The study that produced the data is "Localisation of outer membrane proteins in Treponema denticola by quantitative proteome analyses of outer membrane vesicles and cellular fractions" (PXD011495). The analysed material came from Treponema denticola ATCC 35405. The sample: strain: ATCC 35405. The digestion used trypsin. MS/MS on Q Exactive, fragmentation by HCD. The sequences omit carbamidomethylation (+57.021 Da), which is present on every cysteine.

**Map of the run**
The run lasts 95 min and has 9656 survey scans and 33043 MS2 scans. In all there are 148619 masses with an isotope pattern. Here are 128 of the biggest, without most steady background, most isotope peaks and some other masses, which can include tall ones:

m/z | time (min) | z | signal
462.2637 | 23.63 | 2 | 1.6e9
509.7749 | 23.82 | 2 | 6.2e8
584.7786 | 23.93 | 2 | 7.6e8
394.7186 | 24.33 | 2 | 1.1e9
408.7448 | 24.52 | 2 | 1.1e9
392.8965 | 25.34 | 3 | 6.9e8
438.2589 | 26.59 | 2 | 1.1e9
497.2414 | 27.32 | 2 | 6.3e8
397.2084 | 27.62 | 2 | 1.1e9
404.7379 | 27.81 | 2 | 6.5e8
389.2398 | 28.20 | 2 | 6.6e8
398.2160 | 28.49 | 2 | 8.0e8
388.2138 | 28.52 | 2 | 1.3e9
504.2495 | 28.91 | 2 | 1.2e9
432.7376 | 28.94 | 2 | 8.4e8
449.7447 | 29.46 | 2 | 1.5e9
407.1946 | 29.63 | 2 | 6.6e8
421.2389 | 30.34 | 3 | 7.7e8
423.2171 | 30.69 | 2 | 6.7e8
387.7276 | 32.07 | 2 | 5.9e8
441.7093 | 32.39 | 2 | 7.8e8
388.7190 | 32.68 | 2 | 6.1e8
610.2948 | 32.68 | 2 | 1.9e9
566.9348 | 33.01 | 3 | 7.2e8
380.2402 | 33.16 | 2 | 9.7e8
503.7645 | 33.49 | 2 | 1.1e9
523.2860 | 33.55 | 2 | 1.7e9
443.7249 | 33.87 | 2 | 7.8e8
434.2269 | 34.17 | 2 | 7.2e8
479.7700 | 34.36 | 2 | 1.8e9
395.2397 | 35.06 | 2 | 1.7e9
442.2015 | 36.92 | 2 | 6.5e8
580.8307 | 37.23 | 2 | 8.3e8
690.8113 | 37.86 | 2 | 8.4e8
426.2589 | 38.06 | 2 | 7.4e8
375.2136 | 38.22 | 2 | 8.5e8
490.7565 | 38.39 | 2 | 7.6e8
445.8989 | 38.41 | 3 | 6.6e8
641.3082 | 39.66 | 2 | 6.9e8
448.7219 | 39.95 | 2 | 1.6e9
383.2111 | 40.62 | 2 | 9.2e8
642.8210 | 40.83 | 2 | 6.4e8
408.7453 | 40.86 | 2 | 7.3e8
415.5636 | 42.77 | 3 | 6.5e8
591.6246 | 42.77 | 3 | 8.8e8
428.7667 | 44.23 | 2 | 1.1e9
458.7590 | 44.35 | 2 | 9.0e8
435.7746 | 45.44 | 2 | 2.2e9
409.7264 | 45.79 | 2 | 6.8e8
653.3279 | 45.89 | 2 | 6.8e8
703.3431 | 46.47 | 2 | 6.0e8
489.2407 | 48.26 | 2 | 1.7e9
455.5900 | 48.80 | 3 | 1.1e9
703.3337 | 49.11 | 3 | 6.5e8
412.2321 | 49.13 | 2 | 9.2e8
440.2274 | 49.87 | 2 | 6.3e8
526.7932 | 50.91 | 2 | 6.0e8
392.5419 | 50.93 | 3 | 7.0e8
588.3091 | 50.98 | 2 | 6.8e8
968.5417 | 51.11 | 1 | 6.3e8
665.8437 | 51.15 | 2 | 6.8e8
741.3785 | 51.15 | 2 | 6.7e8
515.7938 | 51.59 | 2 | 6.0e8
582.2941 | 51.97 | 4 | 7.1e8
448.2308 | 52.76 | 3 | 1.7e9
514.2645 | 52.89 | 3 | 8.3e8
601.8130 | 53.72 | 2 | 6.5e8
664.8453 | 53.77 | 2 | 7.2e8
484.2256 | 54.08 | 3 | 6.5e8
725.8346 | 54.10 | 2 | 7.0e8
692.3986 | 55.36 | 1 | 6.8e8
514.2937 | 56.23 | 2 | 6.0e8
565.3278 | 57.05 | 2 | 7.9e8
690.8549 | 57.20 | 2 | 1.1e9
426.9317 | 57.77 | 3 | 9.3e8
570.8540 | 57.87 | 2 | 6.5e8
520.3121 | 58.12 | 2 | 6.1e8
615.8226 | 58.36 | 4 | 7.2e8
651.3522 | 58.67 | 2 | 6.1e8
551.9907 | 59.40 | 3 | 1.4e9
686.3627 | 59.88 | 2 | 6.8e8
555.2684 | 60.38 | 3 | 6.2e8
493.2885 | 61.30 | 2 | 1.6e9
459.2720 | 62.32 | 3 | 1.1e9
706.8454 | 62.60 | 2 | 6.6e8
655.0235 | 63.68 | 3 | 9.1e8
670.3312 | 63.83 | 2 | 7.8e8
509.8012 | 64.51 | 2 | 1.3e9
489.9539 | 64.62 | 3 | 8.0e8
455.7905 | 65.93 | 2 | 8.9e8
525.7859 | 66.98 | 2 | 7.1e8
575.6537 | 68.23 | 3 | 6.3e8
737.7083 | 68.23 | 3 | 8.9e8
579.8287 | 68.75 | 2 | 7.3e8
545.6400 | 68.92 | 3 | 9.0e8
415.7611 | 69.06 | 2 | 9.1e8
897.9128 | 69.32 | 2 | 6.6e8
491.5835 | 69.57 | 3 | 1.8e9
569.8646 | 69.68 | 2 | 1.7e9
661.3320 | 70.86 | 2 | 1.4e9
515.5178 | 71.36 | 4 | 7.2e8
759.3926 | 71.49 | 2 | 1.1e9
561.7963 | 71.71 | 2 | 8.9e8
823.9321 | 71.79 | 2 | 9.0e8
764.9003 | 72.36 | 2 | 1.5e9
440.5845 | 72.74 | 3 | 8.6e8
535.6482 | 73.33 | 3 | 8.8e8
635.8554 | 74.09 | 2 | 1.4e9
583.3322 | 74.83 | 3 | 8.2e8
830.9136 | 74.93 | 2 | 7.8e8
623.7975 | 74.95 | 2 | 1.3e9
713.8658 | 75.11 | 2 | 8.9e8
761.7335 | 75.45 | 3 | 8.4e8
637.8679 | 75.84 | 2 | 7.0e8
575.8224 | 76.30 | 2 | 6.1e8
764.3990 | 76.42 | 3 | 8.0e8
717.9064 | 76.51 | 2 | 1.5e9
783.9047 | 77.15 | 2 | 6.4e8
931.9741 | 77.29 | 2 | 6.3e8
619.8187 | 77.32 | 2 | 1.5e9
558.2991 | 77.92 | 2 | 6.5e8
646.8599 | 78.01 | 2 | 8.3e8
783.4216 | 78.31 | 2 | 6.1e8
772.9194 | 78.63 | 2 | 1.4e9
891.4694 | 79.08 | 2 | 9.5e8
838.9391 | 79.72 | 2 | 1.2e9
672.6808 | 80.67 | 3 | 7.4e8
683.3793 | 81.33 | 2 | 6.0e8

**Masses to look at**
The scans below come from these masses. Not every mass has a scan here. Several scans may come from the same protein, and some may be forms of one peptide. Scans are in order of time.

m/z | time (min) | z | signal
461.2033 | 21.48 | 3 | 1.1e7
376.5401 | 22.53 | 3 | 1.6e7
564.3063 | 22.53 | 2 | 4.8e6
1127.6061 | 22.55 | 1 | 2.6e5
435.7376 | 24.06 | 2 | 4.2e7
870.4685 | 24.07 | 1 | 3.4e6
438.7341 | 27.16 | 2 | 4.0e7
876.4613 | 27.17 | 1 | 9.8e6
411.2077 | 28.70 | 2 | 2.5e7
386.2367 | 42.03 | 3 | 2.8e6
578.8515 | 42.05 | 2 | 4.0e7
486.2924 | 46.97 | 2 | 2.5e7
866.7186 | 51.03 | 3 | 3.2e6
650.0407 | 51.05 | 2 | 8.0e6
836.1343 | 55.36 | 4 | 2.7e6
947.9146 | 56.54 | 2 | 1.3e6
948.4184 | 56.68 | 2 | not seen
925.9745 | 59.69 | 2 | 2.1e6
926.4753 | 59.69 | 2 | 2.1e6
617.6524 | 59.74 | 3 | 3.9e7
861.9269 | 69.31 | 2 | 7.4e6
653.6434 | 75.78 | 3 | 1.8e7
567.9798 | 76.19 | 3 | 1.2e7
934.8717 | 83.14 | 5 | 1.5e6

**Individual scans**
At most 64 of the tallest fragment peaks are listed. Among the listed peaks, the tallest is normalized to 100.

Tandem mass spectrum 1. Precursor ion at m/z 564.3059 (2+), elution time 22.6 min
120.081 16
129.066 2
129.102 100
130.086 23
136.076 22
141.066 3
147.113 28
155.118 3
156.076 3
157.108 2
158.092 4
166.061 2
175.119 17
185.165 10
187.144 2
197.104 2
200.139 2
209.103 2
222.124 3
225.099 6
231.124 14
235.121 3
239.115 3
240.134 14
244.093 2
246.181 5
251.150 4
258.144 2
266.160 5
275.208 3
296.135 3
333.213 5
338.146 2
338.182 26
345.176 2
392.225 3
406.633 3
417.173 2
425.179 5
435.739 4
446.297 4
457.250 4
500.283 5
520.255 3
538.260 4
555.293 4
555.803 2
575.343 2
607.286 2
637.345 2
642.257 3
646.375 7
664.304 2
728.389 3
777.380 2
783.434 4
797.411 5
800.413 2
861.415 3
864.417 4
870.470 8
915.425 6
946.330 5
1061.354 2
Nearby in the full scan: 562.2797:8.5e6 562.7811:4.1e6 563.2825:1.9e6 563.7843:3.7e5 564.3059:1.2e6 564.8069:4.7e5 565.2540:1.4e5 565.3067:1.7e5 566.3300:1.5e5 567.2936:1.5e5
Ion assignments:
  147.113 y1
  246.181 y2
  333.213 y3
  446.297 y4
  575.343 y5
  646.375 y6
  783.434 y7
  392.225 y7 2+
  870.470 y8
  435.739 y8 2+
  258.144 b2
  345.176 b3
  129.102 y1-H2O
  130.086 y1-NH3
  240.134 b2-H2O
  664.304 b6-H2O
  777.380 b7-H2O
  864.417 b8-H2O
  555.293 parent-H2O 2+
  296.135 internal SHA
  338.146 internal HAE
  425.179 internal SHAE
Call: EKSHAELSVK
Probability correct: 99%
Lower-ranked matches: nothing close

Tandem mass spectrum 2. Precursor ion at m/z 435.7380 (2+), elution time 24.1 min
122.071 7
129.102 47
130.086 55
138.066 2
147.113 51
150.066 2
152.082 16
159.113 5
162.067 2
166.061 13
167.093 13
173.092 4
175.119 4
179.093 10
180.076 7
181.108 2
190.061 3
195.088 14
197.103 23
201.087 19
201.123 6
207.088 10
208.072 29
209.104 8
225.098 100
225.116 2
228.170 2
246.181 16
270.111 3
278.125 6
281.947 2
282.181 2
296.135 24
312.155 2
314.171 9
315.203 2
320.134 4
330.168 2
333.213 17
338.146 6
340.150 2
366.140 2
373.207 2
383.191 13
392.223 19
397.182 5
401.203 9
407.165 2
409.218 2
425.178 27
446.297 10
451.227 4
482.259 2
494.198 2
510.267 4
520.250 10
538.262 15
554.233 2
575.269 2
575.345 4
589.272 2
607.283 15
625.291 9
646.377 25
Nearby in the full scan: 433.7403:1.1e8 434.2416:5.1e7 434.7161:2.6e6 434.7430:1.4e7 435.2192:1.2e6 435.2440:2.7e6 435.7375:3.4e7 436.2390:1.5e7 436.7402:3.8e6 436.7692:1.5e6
Against scan 1, the neutral mass is about 257.14 Da lighter. Shared peaks include that scan's y1, y2, y3, y4, y5, y6 and y7 2+.
Ion assignments:
  147.113 y1
  246.181 y2
  333.213 y3
  446.297 y4
  575.345 y5
  646.377 y6
  392.223 y7 2+
  225.098 b2
  296.135 b3
  425.178 b4
  538.262 b5
  625.291 b6
  129.102 y1-H2O
  130.086 y1-NH3
  228.170 y2-H2O
  315.203 y3-H2O
  207.088 b2-H2O
  278.125 b3-H2O
  407.165 b4-H2O
  520.250 b5-H2O
  607.283 b6-H2O
  197.103 a2
  397.182 a4
  510.267 a5
  173.092 internal AE-CO
  181.108 internal HA-CO
  201.087 internal AE
  201.123 internal LS
  209.104 internal HA
  312.155 internal ELS-H2O
  314.171 internal AEL
  320.134 internal HAE-H2O
  330.168 internal ELS
  338.146 internal HAE
  401.203 internal AELS
  451.227 internal HAEL
Call: SHAELSVK
Probability correct: 99%
Lower-ranked matches: nothing close

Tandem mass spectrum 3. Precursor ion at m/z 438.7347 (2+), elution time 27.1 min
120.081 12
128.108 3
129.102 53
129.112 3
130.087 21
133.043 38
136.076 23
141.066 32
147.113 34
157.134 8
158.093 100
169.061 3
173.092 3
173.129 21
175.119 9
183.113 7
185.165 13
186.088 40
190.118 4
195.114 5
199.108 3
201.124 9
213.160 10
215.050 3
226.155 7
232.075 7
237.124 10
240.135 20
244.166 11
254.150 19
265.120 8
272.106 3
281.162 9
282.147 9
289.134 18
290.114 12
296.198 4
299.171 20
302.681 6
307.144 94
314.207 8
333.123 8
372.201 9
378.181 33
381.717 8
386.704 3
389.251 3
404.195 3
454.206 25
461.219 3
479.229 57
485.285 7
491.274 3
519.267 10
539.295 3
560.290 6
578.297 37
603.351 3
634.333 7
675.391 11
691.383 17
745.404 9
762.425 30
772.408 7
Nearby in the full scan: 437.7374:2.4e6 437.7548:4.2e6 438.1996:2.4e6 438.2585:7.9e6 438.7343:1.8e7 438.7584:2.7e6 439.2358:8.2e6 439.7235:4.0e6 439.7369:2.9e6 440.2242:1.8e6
Ion assignments:
  147.113 y1
  307.144 y2
  378.181 y3
  479.229 y4
  578.297 y5
  691.383 y6
  762.425 y7
  381.717 y7 2+
  186.088 b2
  299.171 b3
  129.102 y1-H2O
  130.087 y1-NH3
  289.134 y2-H2O
  290.114 y2-NH3
  461.219 y4-H2O
  560.290 y5-H2O
  169.061 b2-NH3
  281.162 b3-H2O
  282.147 b3-NH3
  158.093 a2
  173.092 internal TA
  173.129 internal VT-CO
  183.113 internal VT-H2O
  185.165 internal LV-CO
  201.124 internal VT
  213.160 internal LV
  232.075 internal AC
  296.198 internal LVT-H2O
  314.207 internal LVT
  333.123 internal TAC
  133.043 imm. C(cam)
Call: NALVTACK
Probability correct: 99%
Lower-ranked matches: nothing close

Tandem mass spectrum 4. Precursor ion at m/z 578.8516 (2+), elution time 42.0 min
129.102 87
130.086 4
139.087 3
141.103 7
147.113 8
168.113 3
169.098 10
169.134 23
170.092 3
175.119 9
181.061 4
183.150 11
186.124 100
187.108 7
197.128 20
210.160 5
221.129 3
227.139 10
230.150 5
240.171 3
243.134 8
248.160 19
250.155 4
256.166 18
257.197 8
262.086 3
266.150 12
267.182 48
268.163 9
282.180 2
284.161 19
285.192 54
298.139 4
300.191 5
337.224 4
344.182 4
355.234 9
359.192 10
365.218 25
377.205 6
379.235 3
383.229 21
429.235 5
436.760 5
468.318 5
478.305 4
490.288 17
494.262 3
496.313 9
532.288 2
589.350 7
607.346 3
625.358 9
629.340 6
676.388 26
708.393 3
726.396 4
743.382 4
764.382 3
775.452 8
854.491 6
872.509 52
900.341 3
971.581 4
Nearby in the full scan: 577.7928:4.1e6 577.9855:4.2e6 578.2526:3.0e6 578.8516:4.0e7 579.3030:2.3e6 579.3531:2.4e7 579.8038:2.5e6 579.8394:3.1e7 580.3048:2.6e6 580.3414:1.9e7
Ion assignments:
  147.113 y1
  248.160 y2
  377.205 y3
  490.288 y4
  589.350 y5
  676.388 y6
  775.452 y7
  872.509 y8
  436.760 y8 2+
  971.581 y9
  186.124 b2
  285.192 b3
  129.102 y1-H2O
  130.086 y1-NH3
  230.150 y2-H2O
  359.192 y3-H2O
  854.491 y8-H2O
  168.113 b2-H2O
  169.098 b2-NH3
  267.182 b3-H2O
  268.163 b3-NH3
  365.218 b4-NH3
  257.197 a3
  169.134 internal VP-CO
  187.108 internal VS
  197.128 internal VP
  243.134 internal LE
  266.150 internal PVS-H2O
  282.180 internal SVL-H2O
  284.161 internal PVS
  300.191 internal SVL
  344.182 internal LET
  383.229 internal VPVS
  429.235 internal SVLE
  496.313 internal PVSVL
  625.358 internal PVSVLE
Call: GKVPVSVLETK
Probability correct: 99%
Lower-ranked matches: nothing close

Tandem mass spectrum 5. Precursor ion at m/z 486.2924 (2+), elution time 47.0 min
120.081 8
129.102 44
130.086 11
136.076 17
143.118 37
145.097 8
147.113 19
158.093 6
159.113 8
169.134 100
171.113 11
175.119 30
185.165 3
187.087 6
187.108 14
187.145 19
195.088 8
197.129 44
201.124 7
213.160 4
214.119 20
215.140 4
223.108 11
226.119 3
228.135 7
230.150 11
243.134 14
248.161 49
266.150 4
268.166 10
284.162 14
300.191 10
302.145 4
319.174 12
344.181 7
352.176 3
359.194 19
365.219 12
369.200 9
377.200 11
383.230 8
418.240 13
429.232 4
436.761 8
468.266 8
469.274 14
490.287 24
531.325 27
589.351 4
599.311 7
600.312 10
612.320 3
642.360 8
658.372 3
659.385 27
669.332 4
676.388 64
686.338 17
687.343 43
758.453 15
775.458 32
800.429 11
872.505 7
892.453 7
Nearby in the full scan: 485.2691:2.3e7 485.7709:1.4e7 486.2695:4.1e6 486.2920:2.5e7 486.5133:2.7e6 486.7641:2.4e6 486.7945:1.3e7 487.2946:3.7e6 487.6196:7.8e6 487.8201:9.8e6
Relative to scan 4, the neutral mass is about 185.12 Da lighter. Recurring here: that scan's y2, y3, y4, y5, y6, y7, y8 and y8 2+.
Ion assignments:
  147.113 y1
  248.161 y2
  377.200 y3
  490.287 y4
  589.351 y5
  676.388 y6
  775.458 y7
  872.505 y8
  436.761 y8 2+
  197.129 b2
  383.230 b4
  129.102 y1-H2O
  130.086 y1-NH3
  230.150 y2-H2O
  359.194 y3-H2O
  658.372 y6-H2O
  365.219 b4-H2O
  169.134 a2
  159.113 internal VS-CO
  185.165 internal VL-CO
  187.108 internal VS
  213.160 internal VL
  215.140 internal LE-CO
  243.134 internal LE
  266.150 internal PVS-H2O
  284.162 internal PVS
  300.191 internal SVL
  344.181 internal LET
  429.232 internal SVLE
Call: VPVSVLETK
Probability correct: 99%
Lower-ranked matches: nothing close
Further peaks fit a co-eluting peptide: GLISMVGHR (2+), giving b2 171.113, y1 175.119, y3 369.200, y4 468.266, y5 599.311, y6 686.338

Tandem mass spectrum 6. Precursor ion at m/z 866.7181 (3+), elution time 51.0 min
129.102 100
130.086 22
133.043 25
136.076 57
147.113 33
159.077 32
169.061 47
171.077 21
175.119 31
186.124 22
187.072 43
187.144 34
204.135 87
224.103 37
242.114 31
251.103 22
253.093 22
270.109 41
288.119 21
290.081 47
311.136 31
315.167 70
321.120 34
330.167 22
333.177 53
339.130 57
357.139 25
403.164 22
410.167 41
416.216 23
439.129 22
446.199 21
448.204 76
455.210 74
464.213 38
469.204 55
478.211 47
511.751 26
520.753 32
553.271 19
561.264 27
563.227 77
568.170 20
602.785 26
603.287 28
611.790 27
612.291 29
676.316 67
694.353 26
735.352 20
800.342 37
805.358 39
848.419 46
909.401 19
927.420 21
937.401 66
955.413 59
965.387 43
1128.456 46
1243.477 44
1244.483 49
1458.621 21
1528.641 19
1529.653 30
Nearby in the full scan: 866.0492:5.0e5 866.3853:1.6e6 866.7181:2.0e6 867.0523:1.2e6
Ion assignments:
  147.113 y1
  204.135 y2
  333.177 y3
  448.204 y4
  563.227 y5
  676.316 y6
  805.358 y7
  965.387 y8
  1128.456 y9
  1243.477 y10
  1528.641 y13
  187.072 b2
  288.119 b3
  955.413 b9
  478.211 b9 2+
  129.102 y1-H2O
  130.086 y1-NH3
  186.124 y2-H2O
  315.167 y3-H2O
  169.061 b2-H2O
  270.109 b3-H2O
  357.139 b4-H2O
  800.342 b8-H2O
  937.401 b9-H2O
  469.204 b9-H2O 2+
  561.264 b11-H2O 2+
  611.790 b12-H2O 2+
  159.077 a2
  927.420 a9
  253.093 internal DH
  290.081 internal CE
  330.167 internal TID
  403.164 internal CEL
  416.216 internal SAEK
  439.129 internal DYC
  568.170 internal DYCE
  133.043 imm. C(cam)
  136.076 imm. Y
  612.291 b12-H2O 2+ isotope
  1244.483 y10 isotope
  1529.653 y13 isotope
Call: EGTSAEKDHIATIDYCELDDEGK with an M+2 precursor
Probability correct: 99%
Lower-ranked matches: nothing close

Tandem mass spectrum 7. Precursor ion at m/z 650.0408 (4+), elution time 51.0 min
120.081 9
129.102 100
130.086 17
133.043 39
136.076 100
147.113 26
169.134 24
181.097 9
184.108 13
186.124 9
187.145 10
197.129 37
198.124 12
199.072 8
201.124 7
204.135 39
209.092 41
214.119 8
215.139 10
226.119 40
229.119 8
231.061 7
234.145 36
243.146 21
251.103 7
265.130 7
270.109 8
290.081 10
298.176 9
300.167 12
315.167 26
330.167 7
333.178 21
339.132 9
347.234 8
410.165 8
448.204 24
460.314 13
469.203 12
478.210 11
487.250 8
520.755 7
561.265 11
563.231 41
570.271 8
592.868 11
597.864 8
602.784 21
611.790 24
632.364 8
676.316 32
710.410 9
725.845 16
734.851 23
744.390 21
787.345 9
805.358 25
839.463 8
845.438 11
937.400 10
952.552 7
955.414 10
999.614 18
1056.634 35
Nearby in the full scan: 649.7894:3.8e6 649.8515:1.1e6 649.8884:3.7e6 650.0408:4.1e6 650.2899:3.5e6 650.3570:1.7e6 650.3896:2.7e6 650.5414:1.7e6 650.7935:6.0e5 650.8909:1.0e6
Ion assignments:
  147.113 y1
  204.135 y2
  333.178 y3
  448.204 y4
  563.231 y5
  676.316 y6
  805.358 y7
  955.414 b9
  478.210 b9 2+
  570.271 b11 2+
  734.851 b14 2+
  129.102 y1-H2O
  130.086 y1-NH3
  186.124 y2-H2O
  315.167 y3-H2O
  787.345 y7-H2O
  270.109 b3-H2O
  937.400 b9-H2O
  469.203 b9-H2O 2+
  561.265 b11-H2O 2+
  611.790 b12-H2O 2+
  725.845 b14-H2O 2+
  187.145 internal TI-CO
  197.129 internal TI-H2O
  201.124 internal ID-CO
  215.139 internal TI
  229.119 internal ID
  231.061 internal DD
  290.081 internal CE
  330.167 internal TID
  133.043 imm. C(cam)
  136.076 imm. Y
Call: EGTSAEKDHIATIDYCELDDEGK with an M+1 precursor
Probability correct: 90%
Lower-ranked matches: nothing close

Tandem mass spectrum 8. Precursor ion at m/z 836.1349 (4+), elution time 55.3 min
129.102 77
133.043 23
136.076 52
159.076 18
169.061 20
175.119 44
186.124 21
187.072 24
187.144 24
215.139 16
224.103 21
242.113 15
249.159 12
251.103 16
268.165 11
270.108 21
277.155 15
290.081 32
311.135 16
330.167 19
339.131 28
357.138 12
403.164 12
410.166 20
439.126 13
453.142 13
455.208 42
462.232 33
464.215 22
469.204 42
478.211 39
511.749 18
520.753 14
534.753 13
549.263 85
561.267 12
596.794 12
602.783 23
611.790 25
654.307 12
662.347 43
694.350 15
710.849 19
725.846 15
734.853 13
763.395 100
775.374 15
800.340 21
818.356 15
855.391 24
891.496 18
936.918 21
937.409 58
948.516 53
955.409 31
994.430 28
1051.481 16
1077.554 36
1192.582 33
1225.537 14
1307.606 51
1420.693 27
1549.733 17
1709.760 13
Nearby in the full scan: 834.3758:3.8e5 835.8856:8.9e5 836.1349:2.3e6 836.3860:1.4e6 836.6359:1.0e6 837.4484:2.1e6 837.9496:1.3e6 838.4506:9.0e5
Ion assignments:
  175.119 y1
  462.232 y4
  549.263 y5
  662.347 y6
  763.395 y7
  891.496 y8
  948.516 y9
  1077.554 y10
  1192.582 y11
  596.794 y11 2+
  1307.606 y12
  654.307 y12 2+
  1420.693 y13
  710.849 y13 2+
  1549.733 y14
  775.374 y14 2+
  1709.760 y15
  855.391 y15 2+
  936.918 y16 2+
  994.430 y17 2+
  187.072 b2
  818.356 b8
  955.409 b9
  478.211 b9 2+
  534.753 b10 2+
  734.853 b14 2+
  169.061 b2-H2O
  270.108 b3-H2O
  357.138 b4-H2O
  800.340 b8-H2O
  937.409 b9-H2O
  469.204 b9-H2O 2+
  561.267 b11-H2O 2+
  611.790 b12-H2O 2+
  725.846 b14-H2O 2+
  159.076 a2
  186.124 internal GK
  187.144 internal TI-CO
  215.139 internal TI
  290.081 internal CE
  330.167 internal TID
  403.164 internal CEL
  439.126 internal DYC
  453.142 internal YCE
  133.043 imm. C(cam)
  136.076 imm. Y
Call: EGTSAEKDHIATIDYCELDDEGKTISGTER with an M+1 precursor
Probability correct: 99%
Lower-ranked matches: nothing close

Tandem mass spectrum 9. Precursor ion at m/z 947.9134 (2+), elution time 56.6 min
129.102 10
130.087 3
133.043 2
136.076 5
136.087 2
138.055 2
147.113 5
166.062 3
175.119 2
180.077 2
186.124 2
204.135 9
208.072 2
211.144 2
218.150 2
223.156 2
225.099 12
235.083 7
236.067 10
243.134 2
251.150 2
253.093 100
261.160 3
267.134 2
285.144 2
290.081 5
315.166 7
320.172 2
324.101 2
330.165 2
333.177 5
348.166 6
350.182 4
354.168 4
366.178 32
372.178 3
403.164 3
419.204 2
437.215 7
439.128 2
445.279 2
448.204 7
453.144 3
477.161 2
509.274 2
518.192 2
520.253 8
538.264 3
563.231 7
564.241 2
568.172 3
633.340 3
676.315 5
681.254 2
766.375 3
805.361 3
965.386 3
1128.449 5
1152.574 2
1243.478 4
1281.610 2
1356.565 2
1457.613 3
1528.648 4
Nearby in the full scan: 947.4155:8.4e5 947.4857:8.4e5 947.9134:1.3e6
Ion assignments:
  147.113 y1
  204.135 y2
  333.177 y3
  448.204 y4
  563.231 y5
  676.315 y6
  805.361 y7
  965.386 y8
  1128.449 y9
  1243.478 y10
  1356.565 y11
  1457.613 y12
  1528.648 y13
  253.093 b2
  366.178 b3
  437.215 b4
  538.264 b5
  766.375 b7
  129.102 y1-H2O
  130.087 y1-NH3
  186.124 y2-H2O
  315.166 y3-H2O
  235.083 b2-H2O
  348.166 b3-H2O
  419.204 b4-H2O
  520.253 b5-H2O
  633.340 b6-H2O
  225.099 a2
  223.156 internal HI-CO
  243.134 internal EL
  251.150 internal HI
  290.081 internal CE
  324.101 internal YC
  330.165 internal TID
  403.164 internal CEL
  439.128 internal DYC
  453.144 internal YCE
  518.192 internal CELD
  568.172 internal DYCE
  133.043 imm. C(cam)
  136.076 imm. Y
Call: DHIATIDYCELDDEGK with an M+1 precursor
Probability correct: 99%
Lower-ranked matches: nothing close

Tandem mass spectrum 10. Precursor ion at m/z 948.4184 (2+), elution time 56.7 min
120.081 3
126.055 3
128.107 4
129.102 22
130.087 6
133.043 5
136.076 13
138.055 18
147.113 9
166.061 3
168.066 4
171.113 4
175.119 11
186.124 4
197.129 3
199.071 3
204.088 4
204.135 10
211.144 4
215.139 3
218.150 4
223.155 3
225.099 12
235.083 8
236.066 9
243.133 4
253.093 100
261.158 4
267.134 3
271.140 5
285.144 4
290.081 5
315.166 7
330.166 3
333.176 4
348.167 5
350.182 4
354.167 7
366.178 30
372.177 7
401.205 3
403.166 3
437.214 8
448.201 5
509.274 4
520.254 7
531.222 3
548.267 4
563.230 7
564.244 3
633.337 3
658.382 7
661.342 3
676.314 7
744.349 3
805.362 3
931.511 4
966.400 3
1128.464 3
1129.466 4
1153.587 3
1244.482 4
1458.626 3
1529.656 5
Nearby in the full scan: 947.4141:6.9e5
Ion assignments:
  147.113 y1
  204.135 y2
  333.176 y3
  448.201 y4
  563.230 y5
  676.314 y6
  805.362 y7
  1128.464 y9
  253.093 b2
  366.178 b3
  437.214 b4
  129.102 y1-H2O
  130.087 y1-NH3
  186.124 y2-H2O
  315.166 y3-H2O
  235.083 b2-H2O
  348.167 b3-H2O
  520.254 b5-H2O
  633.337 b6-H2O
  225.099 a2
  197.129 internal TI-H2O
  215.139 internal TI
  243.133 internal EL
  290.081 internal CE
  330.166 internal TID
  401.205 internal ATID
  403.166 internal CEL
  133.043 imm. C(cam)
  136.076 imm. Y
  1129.466 y9 isotope
Call: DHIATIDYCELDDEGK with an M+2 precursor
Probability correct: 99%
Lower-ranked matches: nothing close

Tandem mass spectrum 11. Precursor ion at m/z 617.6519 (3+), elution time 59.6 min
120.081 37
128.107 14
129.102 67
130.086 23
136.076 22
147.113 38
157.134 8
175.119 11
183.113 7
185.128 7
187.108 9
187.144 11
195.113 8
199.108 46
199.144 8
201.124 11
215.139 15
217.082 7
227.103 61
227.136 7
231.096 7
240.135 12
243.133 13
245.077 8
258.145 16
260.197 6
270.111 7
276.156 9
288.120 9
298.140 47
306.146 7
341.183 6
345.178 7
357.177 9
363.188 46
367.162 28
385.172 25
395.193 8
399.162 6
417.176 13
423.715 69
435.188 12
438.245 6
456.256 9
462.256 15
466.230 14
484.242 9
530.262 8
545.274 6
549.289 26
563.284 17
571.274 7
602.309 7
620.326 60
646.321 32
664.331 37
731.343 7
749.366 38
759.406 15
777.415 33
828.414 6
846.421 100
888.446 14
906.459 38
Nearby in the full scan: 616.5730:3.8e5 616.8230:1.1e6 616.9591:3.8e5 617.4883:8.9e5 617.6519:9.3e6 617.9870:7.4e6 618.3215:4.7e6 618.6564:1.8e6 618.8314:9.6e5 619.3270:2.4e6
Ion assignments:
  147.113 y1
  276.156 y2
  363.188 y3
  462.256 y4
  549.289 y5
  620.326 y6
  749.366 y7
  846.421 y8
  423.715 y8 2+
  563.284 b5
  664.331 b6
  777.415 b7
  906.459 b8
  129.102 y1-H2O
  130.086 y1-NH3
  258.145 y2-H2O
  345.178 y3-H2O
  602.309 y6-H2O
  828.414 y8-H2O
  341.183 b3-H2O
  545.274 b5-H2O
  646.321 b6-H2O
  759.406 b7-H2O
  888.446 b8-H2O
  187.108 internal SV
  187.144 internal TI-CO
  199.108 internal PE-CO
  215.139 internal TI
  217.082 internal SE
  227.103 internal PE
  231.096 internal TE
  243.133 internal IE
  270.111 internal TEG-H2O
  288.120 internal TEG
  298.140 internal PEA
  306.146 internal GFT
  385.172 internal PEAS
  435.188 internal TEGF
  484.242 internal PEASV
  571.274 internal PEASVS
  120.081 imm. F
Call: KTEGFTIEVPEASVSEK
Probability correct: 99%
Lower-ranked matches: nothing close

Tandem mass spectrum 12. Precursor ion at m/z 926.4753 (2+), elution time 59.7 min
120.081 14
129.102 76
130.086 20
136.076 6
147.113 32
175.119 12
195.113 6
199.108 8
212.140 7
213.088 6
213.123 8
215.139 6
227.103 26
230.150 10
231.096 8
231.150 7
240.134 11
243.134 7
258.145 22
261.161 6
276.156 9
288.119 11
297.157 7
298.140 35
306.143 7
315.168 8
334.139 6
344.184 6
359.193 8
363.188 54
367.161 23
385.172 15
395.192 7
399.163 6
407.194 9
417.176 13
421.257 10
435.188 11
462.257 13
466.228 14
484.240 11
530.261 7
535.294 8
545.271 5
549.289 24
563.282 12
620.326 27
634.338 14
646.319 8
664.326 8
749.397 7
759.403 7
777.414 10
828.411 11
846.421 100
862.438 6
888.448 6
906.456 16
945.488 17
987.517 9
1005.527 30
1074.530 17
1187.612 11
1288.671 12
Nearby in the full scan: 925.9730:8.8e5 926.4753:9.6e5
Ion assignments:
  147.113 y1
  276.156 y2
  363.188 y3
  462.257 y4
  549.289 y5
  620.326 y6
  846.421 y8
  945.488 y9
  1074.530 y10
  1187.612 y11
  1288.671 y12
  230.150 b2
  359.193 b3
  563.282 b5
  664.326 b6
  777.414 b7
  906.456 b8
  1005.527 b9
  129.102 y1-H2O
  130.086 y1-NH3
  258.145 y2-H2O
  828.411 y8-H2O
  212.140 b2-H2O
  213.123 b2-NH3
  545.271 b5-H2O
  646.319 b6-H2O
  759.403 b7-H2O
  888.448 b8-H2O
  987.517 b9-H2O
  199.108 internal PE-CO
  213.088 internal TE-H2O
  215.139 internal TI
  227.103 internal PE
  231.096 internal TE
  243.134 internal IE
  288.119 internal TEG
  298.140 internal PEA
  306.143 internal GFT
  334.139 internal EGF
  344.184 internal TIE
  385.172 internal PEAS
  435.188 internal TEGF
  484.240 internal PEASV
  120.081 imm. F
Call: KTEGFTIEVPEASVSEK with an M+1 precursor
Probability correct: 99%
Lower-ranked matches: nothing close

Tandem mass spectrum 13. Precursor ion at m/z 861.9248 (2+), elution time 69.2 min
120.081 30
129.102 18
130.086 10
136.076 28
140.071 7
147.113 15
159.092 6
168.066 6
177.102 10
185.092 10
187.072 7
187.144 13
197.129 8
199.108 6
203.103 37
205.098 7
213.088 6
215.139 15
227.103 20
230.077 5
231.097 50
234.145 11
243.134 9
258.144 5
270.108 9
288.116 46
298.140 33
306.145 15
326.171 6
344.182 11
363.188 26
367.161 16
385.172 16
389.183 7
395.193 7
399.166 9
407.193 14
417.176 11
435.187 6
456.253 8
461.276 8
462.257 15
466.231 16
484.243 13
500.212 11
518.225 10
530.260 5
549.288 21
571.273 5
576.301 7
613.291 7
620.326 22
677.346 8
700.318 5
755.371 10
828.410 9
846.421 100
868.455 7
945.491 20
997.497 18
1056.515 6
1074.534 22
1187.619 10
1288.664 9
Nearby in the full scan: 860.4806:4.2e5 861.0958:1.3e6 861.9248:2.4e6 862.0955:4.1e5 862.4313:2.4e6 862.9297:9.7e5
Against scan 11, the neutral mass is about 128.10 Da lighter. Shared peaks include that scan's y1, y3, y4, y5, y6 and y8. Shifted by that mass: scan 11's b5 to 435.187 (b4 here).
Ion assignments:
  147.113 y1
  363.188 y3
  462.257 y4
  549.288 y5
  620.326 y6
  846.421 y8
  945.491 y9
  1074.534 y10
  1187.619 y11
  1288.664 y12
  231.097 b2
  288.116 b3
  435.187 b4
  129.102 y1-H2O
  130.086 y1-NH3
  258.144 y2-H2O
  828.410 y8-H2O
  1056.515 y10-H2O
  213.088 b2-H2O
  270.108 b3-H2O
  417.176 b4-H2O
  518.225 b5-H2O
  203.103 a2
  407.193 a4
  177.102 internal GF-CO
  187.072 internal EG
  187.144 internal TI-CO
  197.129 internal VP
  199.108 internal PE-CO
  205.098 internal GF
  215.139 internal TI
  227.103 internal PE
  243.134 internal IE
  298.140 internal PEA
  306.145 internal GFT
  326.171 internal EVP
  344.182 internal TIE
  385.172 internal PEAS
  484.243 internal PEASV
  571.273 internal PEASVS
  120.081 imm. F
Call: TEGFTIEVPEASVSEK
Probability correct: 99%
Lower-ranked matches: nothing close

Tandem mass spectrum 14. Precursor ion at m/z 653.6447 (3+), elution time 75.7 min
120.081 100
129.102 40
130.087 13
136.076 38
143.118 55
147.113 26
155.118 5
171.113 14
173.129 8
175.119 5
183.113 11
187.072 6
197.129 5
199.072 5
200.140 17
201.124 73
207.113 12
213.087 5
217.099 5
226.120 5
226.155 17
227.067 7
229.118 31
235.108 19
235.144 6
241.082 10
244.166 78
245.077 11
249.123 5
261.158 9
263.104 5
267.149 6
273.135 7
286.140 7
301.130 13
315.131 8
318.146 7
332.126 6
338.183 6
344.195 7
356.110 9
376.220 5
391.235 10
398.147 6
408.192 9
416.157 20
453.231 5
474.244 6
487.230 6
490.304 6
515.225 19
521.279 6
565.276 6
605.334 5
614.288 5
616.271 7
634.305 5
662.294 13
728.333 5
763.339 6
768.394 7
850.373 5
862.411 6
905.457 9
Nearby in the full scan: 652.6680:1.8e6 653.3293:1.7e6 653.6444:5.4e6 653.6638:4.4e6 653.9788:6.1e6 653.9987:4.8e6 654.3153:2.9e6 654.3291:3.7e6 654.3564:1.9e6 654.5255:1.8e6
Ion assignments:
  147.113 y1
  244.166 y2
  391.235 y3
  490.304 y4
  605.334 y5
  768.394 y6
  905.457 y7
  453.231 y7 2+
  229.118 b2
  129.102 y1-H2O
  130.087 y1-NH3
  226.155 y2-H2O
  201.124 a2
  207.113 internal FS-CO
  217.099 internal FS-H2O
  227.067 internal ED-H2O
  235.108 internal FS
  245.077 internal ED
  249.123 internal FT
  263.104 internal DF
  273.135 internal HY-CO
  301.130 internal HY
  338.183 internal TVH
  344.195 internal VFP
  416.157 internal HYD
  515.225 internal VHYD
  120.081 imm. F
  136.076 imm. Y
Call: VEEDFSFTVHYDVFPK
Probability correct: 99%
Lower-ranked matches: nothing close

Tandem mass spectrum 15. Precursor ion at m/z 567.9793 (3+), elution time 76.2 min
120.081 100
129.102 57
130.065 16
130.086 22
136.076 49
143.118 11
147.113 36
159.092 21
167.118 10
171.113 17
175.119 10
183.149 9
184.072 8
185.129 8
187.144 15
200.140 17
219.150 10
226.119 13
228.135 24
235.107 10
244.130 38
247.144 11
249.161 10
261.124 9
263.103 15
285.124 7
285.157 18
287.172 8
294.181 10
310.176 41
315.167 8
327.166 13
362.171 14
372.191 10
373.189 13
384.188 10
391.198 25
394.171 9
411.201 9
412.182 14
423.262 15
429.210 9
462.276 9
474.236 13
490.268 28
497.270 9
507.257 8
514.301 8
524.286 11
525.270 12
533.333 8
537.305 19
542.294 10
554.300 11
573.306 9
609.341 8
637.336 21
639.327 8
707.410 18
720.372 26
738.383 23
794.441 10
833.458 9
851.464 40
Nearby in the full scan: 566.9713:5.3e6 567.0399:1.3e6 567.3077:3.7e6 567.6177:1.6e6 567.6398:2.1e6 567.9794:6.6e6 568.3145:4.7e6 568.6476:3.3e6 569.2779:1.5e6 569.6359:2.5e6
Ion assignments:
  147.113 y1
  310.176 y2
  423.262 y3
  537.305 y4
  707.410 y6
  794.441 y7
  244.130 b2
  391.198 b3
  490.268 b4
  637.336 b5
  738.383 b6
  851.464 b7
  129.102 y1-H2O
  130.086 y1-NH3
  226.119 b2-H2O
  373.189 b3-H2O
  720.372 b6-H2O
  833.458 b7-H2O
  609.341 a5
  143.118 internal IG-CO
  171.113 internal IG
  200.140 internal LN-CO
  219.150 internal FV-CO
  228.135 internal LN
  235.107 internal DF-CO
  247.144 internal FV
  263.103 internal DF
  285.157 internal GLN
  315.167 internal IGSG
  362.171 internal DFV
  372.191 internal SGLN
  120.081 imm. F
  136.076 imm. Y
Call: KDFVFTIGSGLNIYK
Probability correct: 99%
Lower-ranked matches: nothing close

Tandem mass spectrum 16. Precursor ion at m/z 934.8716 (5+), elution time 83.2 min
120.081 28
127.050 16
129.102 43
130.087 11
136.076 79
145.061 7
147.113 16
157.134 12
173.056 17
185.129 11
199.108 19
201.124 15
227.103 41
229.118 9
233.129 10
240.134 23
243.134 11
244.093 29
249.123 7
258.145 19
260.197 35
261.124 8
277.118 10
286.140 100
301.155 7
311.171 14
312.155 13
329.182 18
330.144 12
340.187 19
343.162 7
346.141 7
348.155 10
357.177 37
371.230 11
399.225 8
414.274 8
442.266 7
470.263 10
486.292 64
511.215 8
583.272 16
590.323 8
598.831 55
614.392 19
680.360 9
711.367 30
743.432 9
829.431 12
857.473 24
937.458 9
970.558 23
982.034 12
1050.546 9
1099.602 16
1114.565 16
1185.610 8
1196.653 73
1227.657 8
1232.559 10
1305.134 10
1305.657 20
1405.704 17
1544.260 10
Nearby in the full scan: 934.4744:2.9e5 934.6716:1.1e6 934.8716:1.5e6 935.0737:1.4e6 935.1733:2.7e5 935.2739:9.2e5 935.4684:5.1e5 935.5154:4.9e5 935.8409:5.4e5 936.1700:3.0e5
Ion assignments:
  147.113 y1
  260.197 y2
  486.292 y4
  614.392 y5
  743.432 y6
  857.473 y7
  970.558 y8
  1099.602 y9
  1196.653 y10
  598.831 y10 2+
  680.360 y11 2+
  1305.134 y21 2+
  173.056 b2
  286.140 b3
  357.177 b4
  129.102 y1-H2O
  130.087 y1-NH3
  371.230 y3-H2O
  590.323 y10-NH3 2+
  511.215 b6-H2O
  145.061 a2
  258.145 a3
  329.182 a4
  157.134 internal LA-CO
  185.129 internal LA
  199.108 internal PE-CO
  201.124 internal SL
  227.103 internal PE
  229.118 internal DL
  233.129 internal PY-CO
  243.134 internal IE
  244.093 internal NE
  249.123 internal FE-CO
  261.124 internal PY
  277.118 internal FE
  330.144 internal PYS-H2O
  340.187 internal PEL
  348.155 internal PYS
  399.225 internal GDLI
  583.272 internal PELNE
  711.367 internal PELNEK
  120.081 imm. F
  136.076 imm. Y
Call: GDLAGDLIEESLKEIFESLDEYERPLPYSYPELNEKPELK with an M+2 precursor
Probability correct: 90%
Lower-ranked matches: nothing close

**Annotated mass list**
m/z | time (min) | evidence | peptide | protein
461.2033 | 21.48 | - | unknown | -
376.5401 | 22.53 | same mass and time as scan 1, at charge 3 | EKSHAELSVK | tig
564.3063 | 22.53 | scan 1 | EKSHAELSVK | tig
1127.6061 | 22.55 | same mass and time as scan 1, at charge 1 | EKSHAELSVK | tig
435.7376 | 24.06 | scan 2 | SHAELSVK | tig
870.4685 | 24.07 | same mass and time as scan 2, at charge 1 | SHAELSVK | tig
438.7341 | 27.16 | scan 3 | NALVTACK | tig
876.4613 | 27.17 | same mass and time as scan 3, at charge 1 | NALVTACK | tig
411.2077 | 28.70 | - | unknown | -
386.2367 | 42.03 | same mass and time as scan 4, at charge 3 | GKVPVSVLETK | tig
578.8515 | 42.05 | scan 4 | GKVPVSVLETK | tig
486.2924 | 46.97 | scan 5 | VPVSVLETK | tig
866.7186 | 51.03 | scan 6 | EGTSAEKDHIATIDYCELDDEGK with an M+2 precursor | tig
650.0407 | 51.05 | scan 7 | EGTSAEKDHIATIDYCELDDEGK with an M+1 precursor | tig
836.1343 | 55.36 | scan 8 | EGTSAEKDHIATIDYCELDDEGKTISGTER with an M+1 precursor | tig
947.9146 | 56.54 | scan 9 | DHIATIDYCELDDEGK with an M+1 precursor | tig
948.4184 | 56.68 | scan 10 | DHIATIDYCELDDEGK with an M+2 precursor | tig
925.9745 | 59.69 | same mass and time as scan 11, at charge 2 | KTEGFTIEVPEASVSEK | tig
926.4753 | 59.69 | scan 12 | KTEGFTIEVPEASVSEK with an M+1 precursor | tig
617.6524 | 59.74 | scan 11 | KTEGFTIEVPEASVSEK | tig
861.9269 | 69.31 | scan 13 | TEGFTIEVPEASVSEK | tig
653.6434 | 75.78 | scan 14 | VEEDFSFTVHYDVFPK | tig
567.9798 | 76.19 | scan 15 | KDFVFTIGSGLNIYK | tig
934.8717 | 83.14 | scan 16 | GDLAGDLIEESLKEIFESLDEYERPLPYSYPELNEKPELK with an M+2 precursor | tig

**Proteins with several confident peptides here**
- Scans 1, 2, 3, 4, 5, 6, 7, 8, 9, 10, 11, 12, 13, 14, 15 and 16: 13 peptides of Trigger factor (tig, Q73M39). These scans cover residues 11-20, 49-59, 66-121, 126-142 and 155-207 of its 451 residues.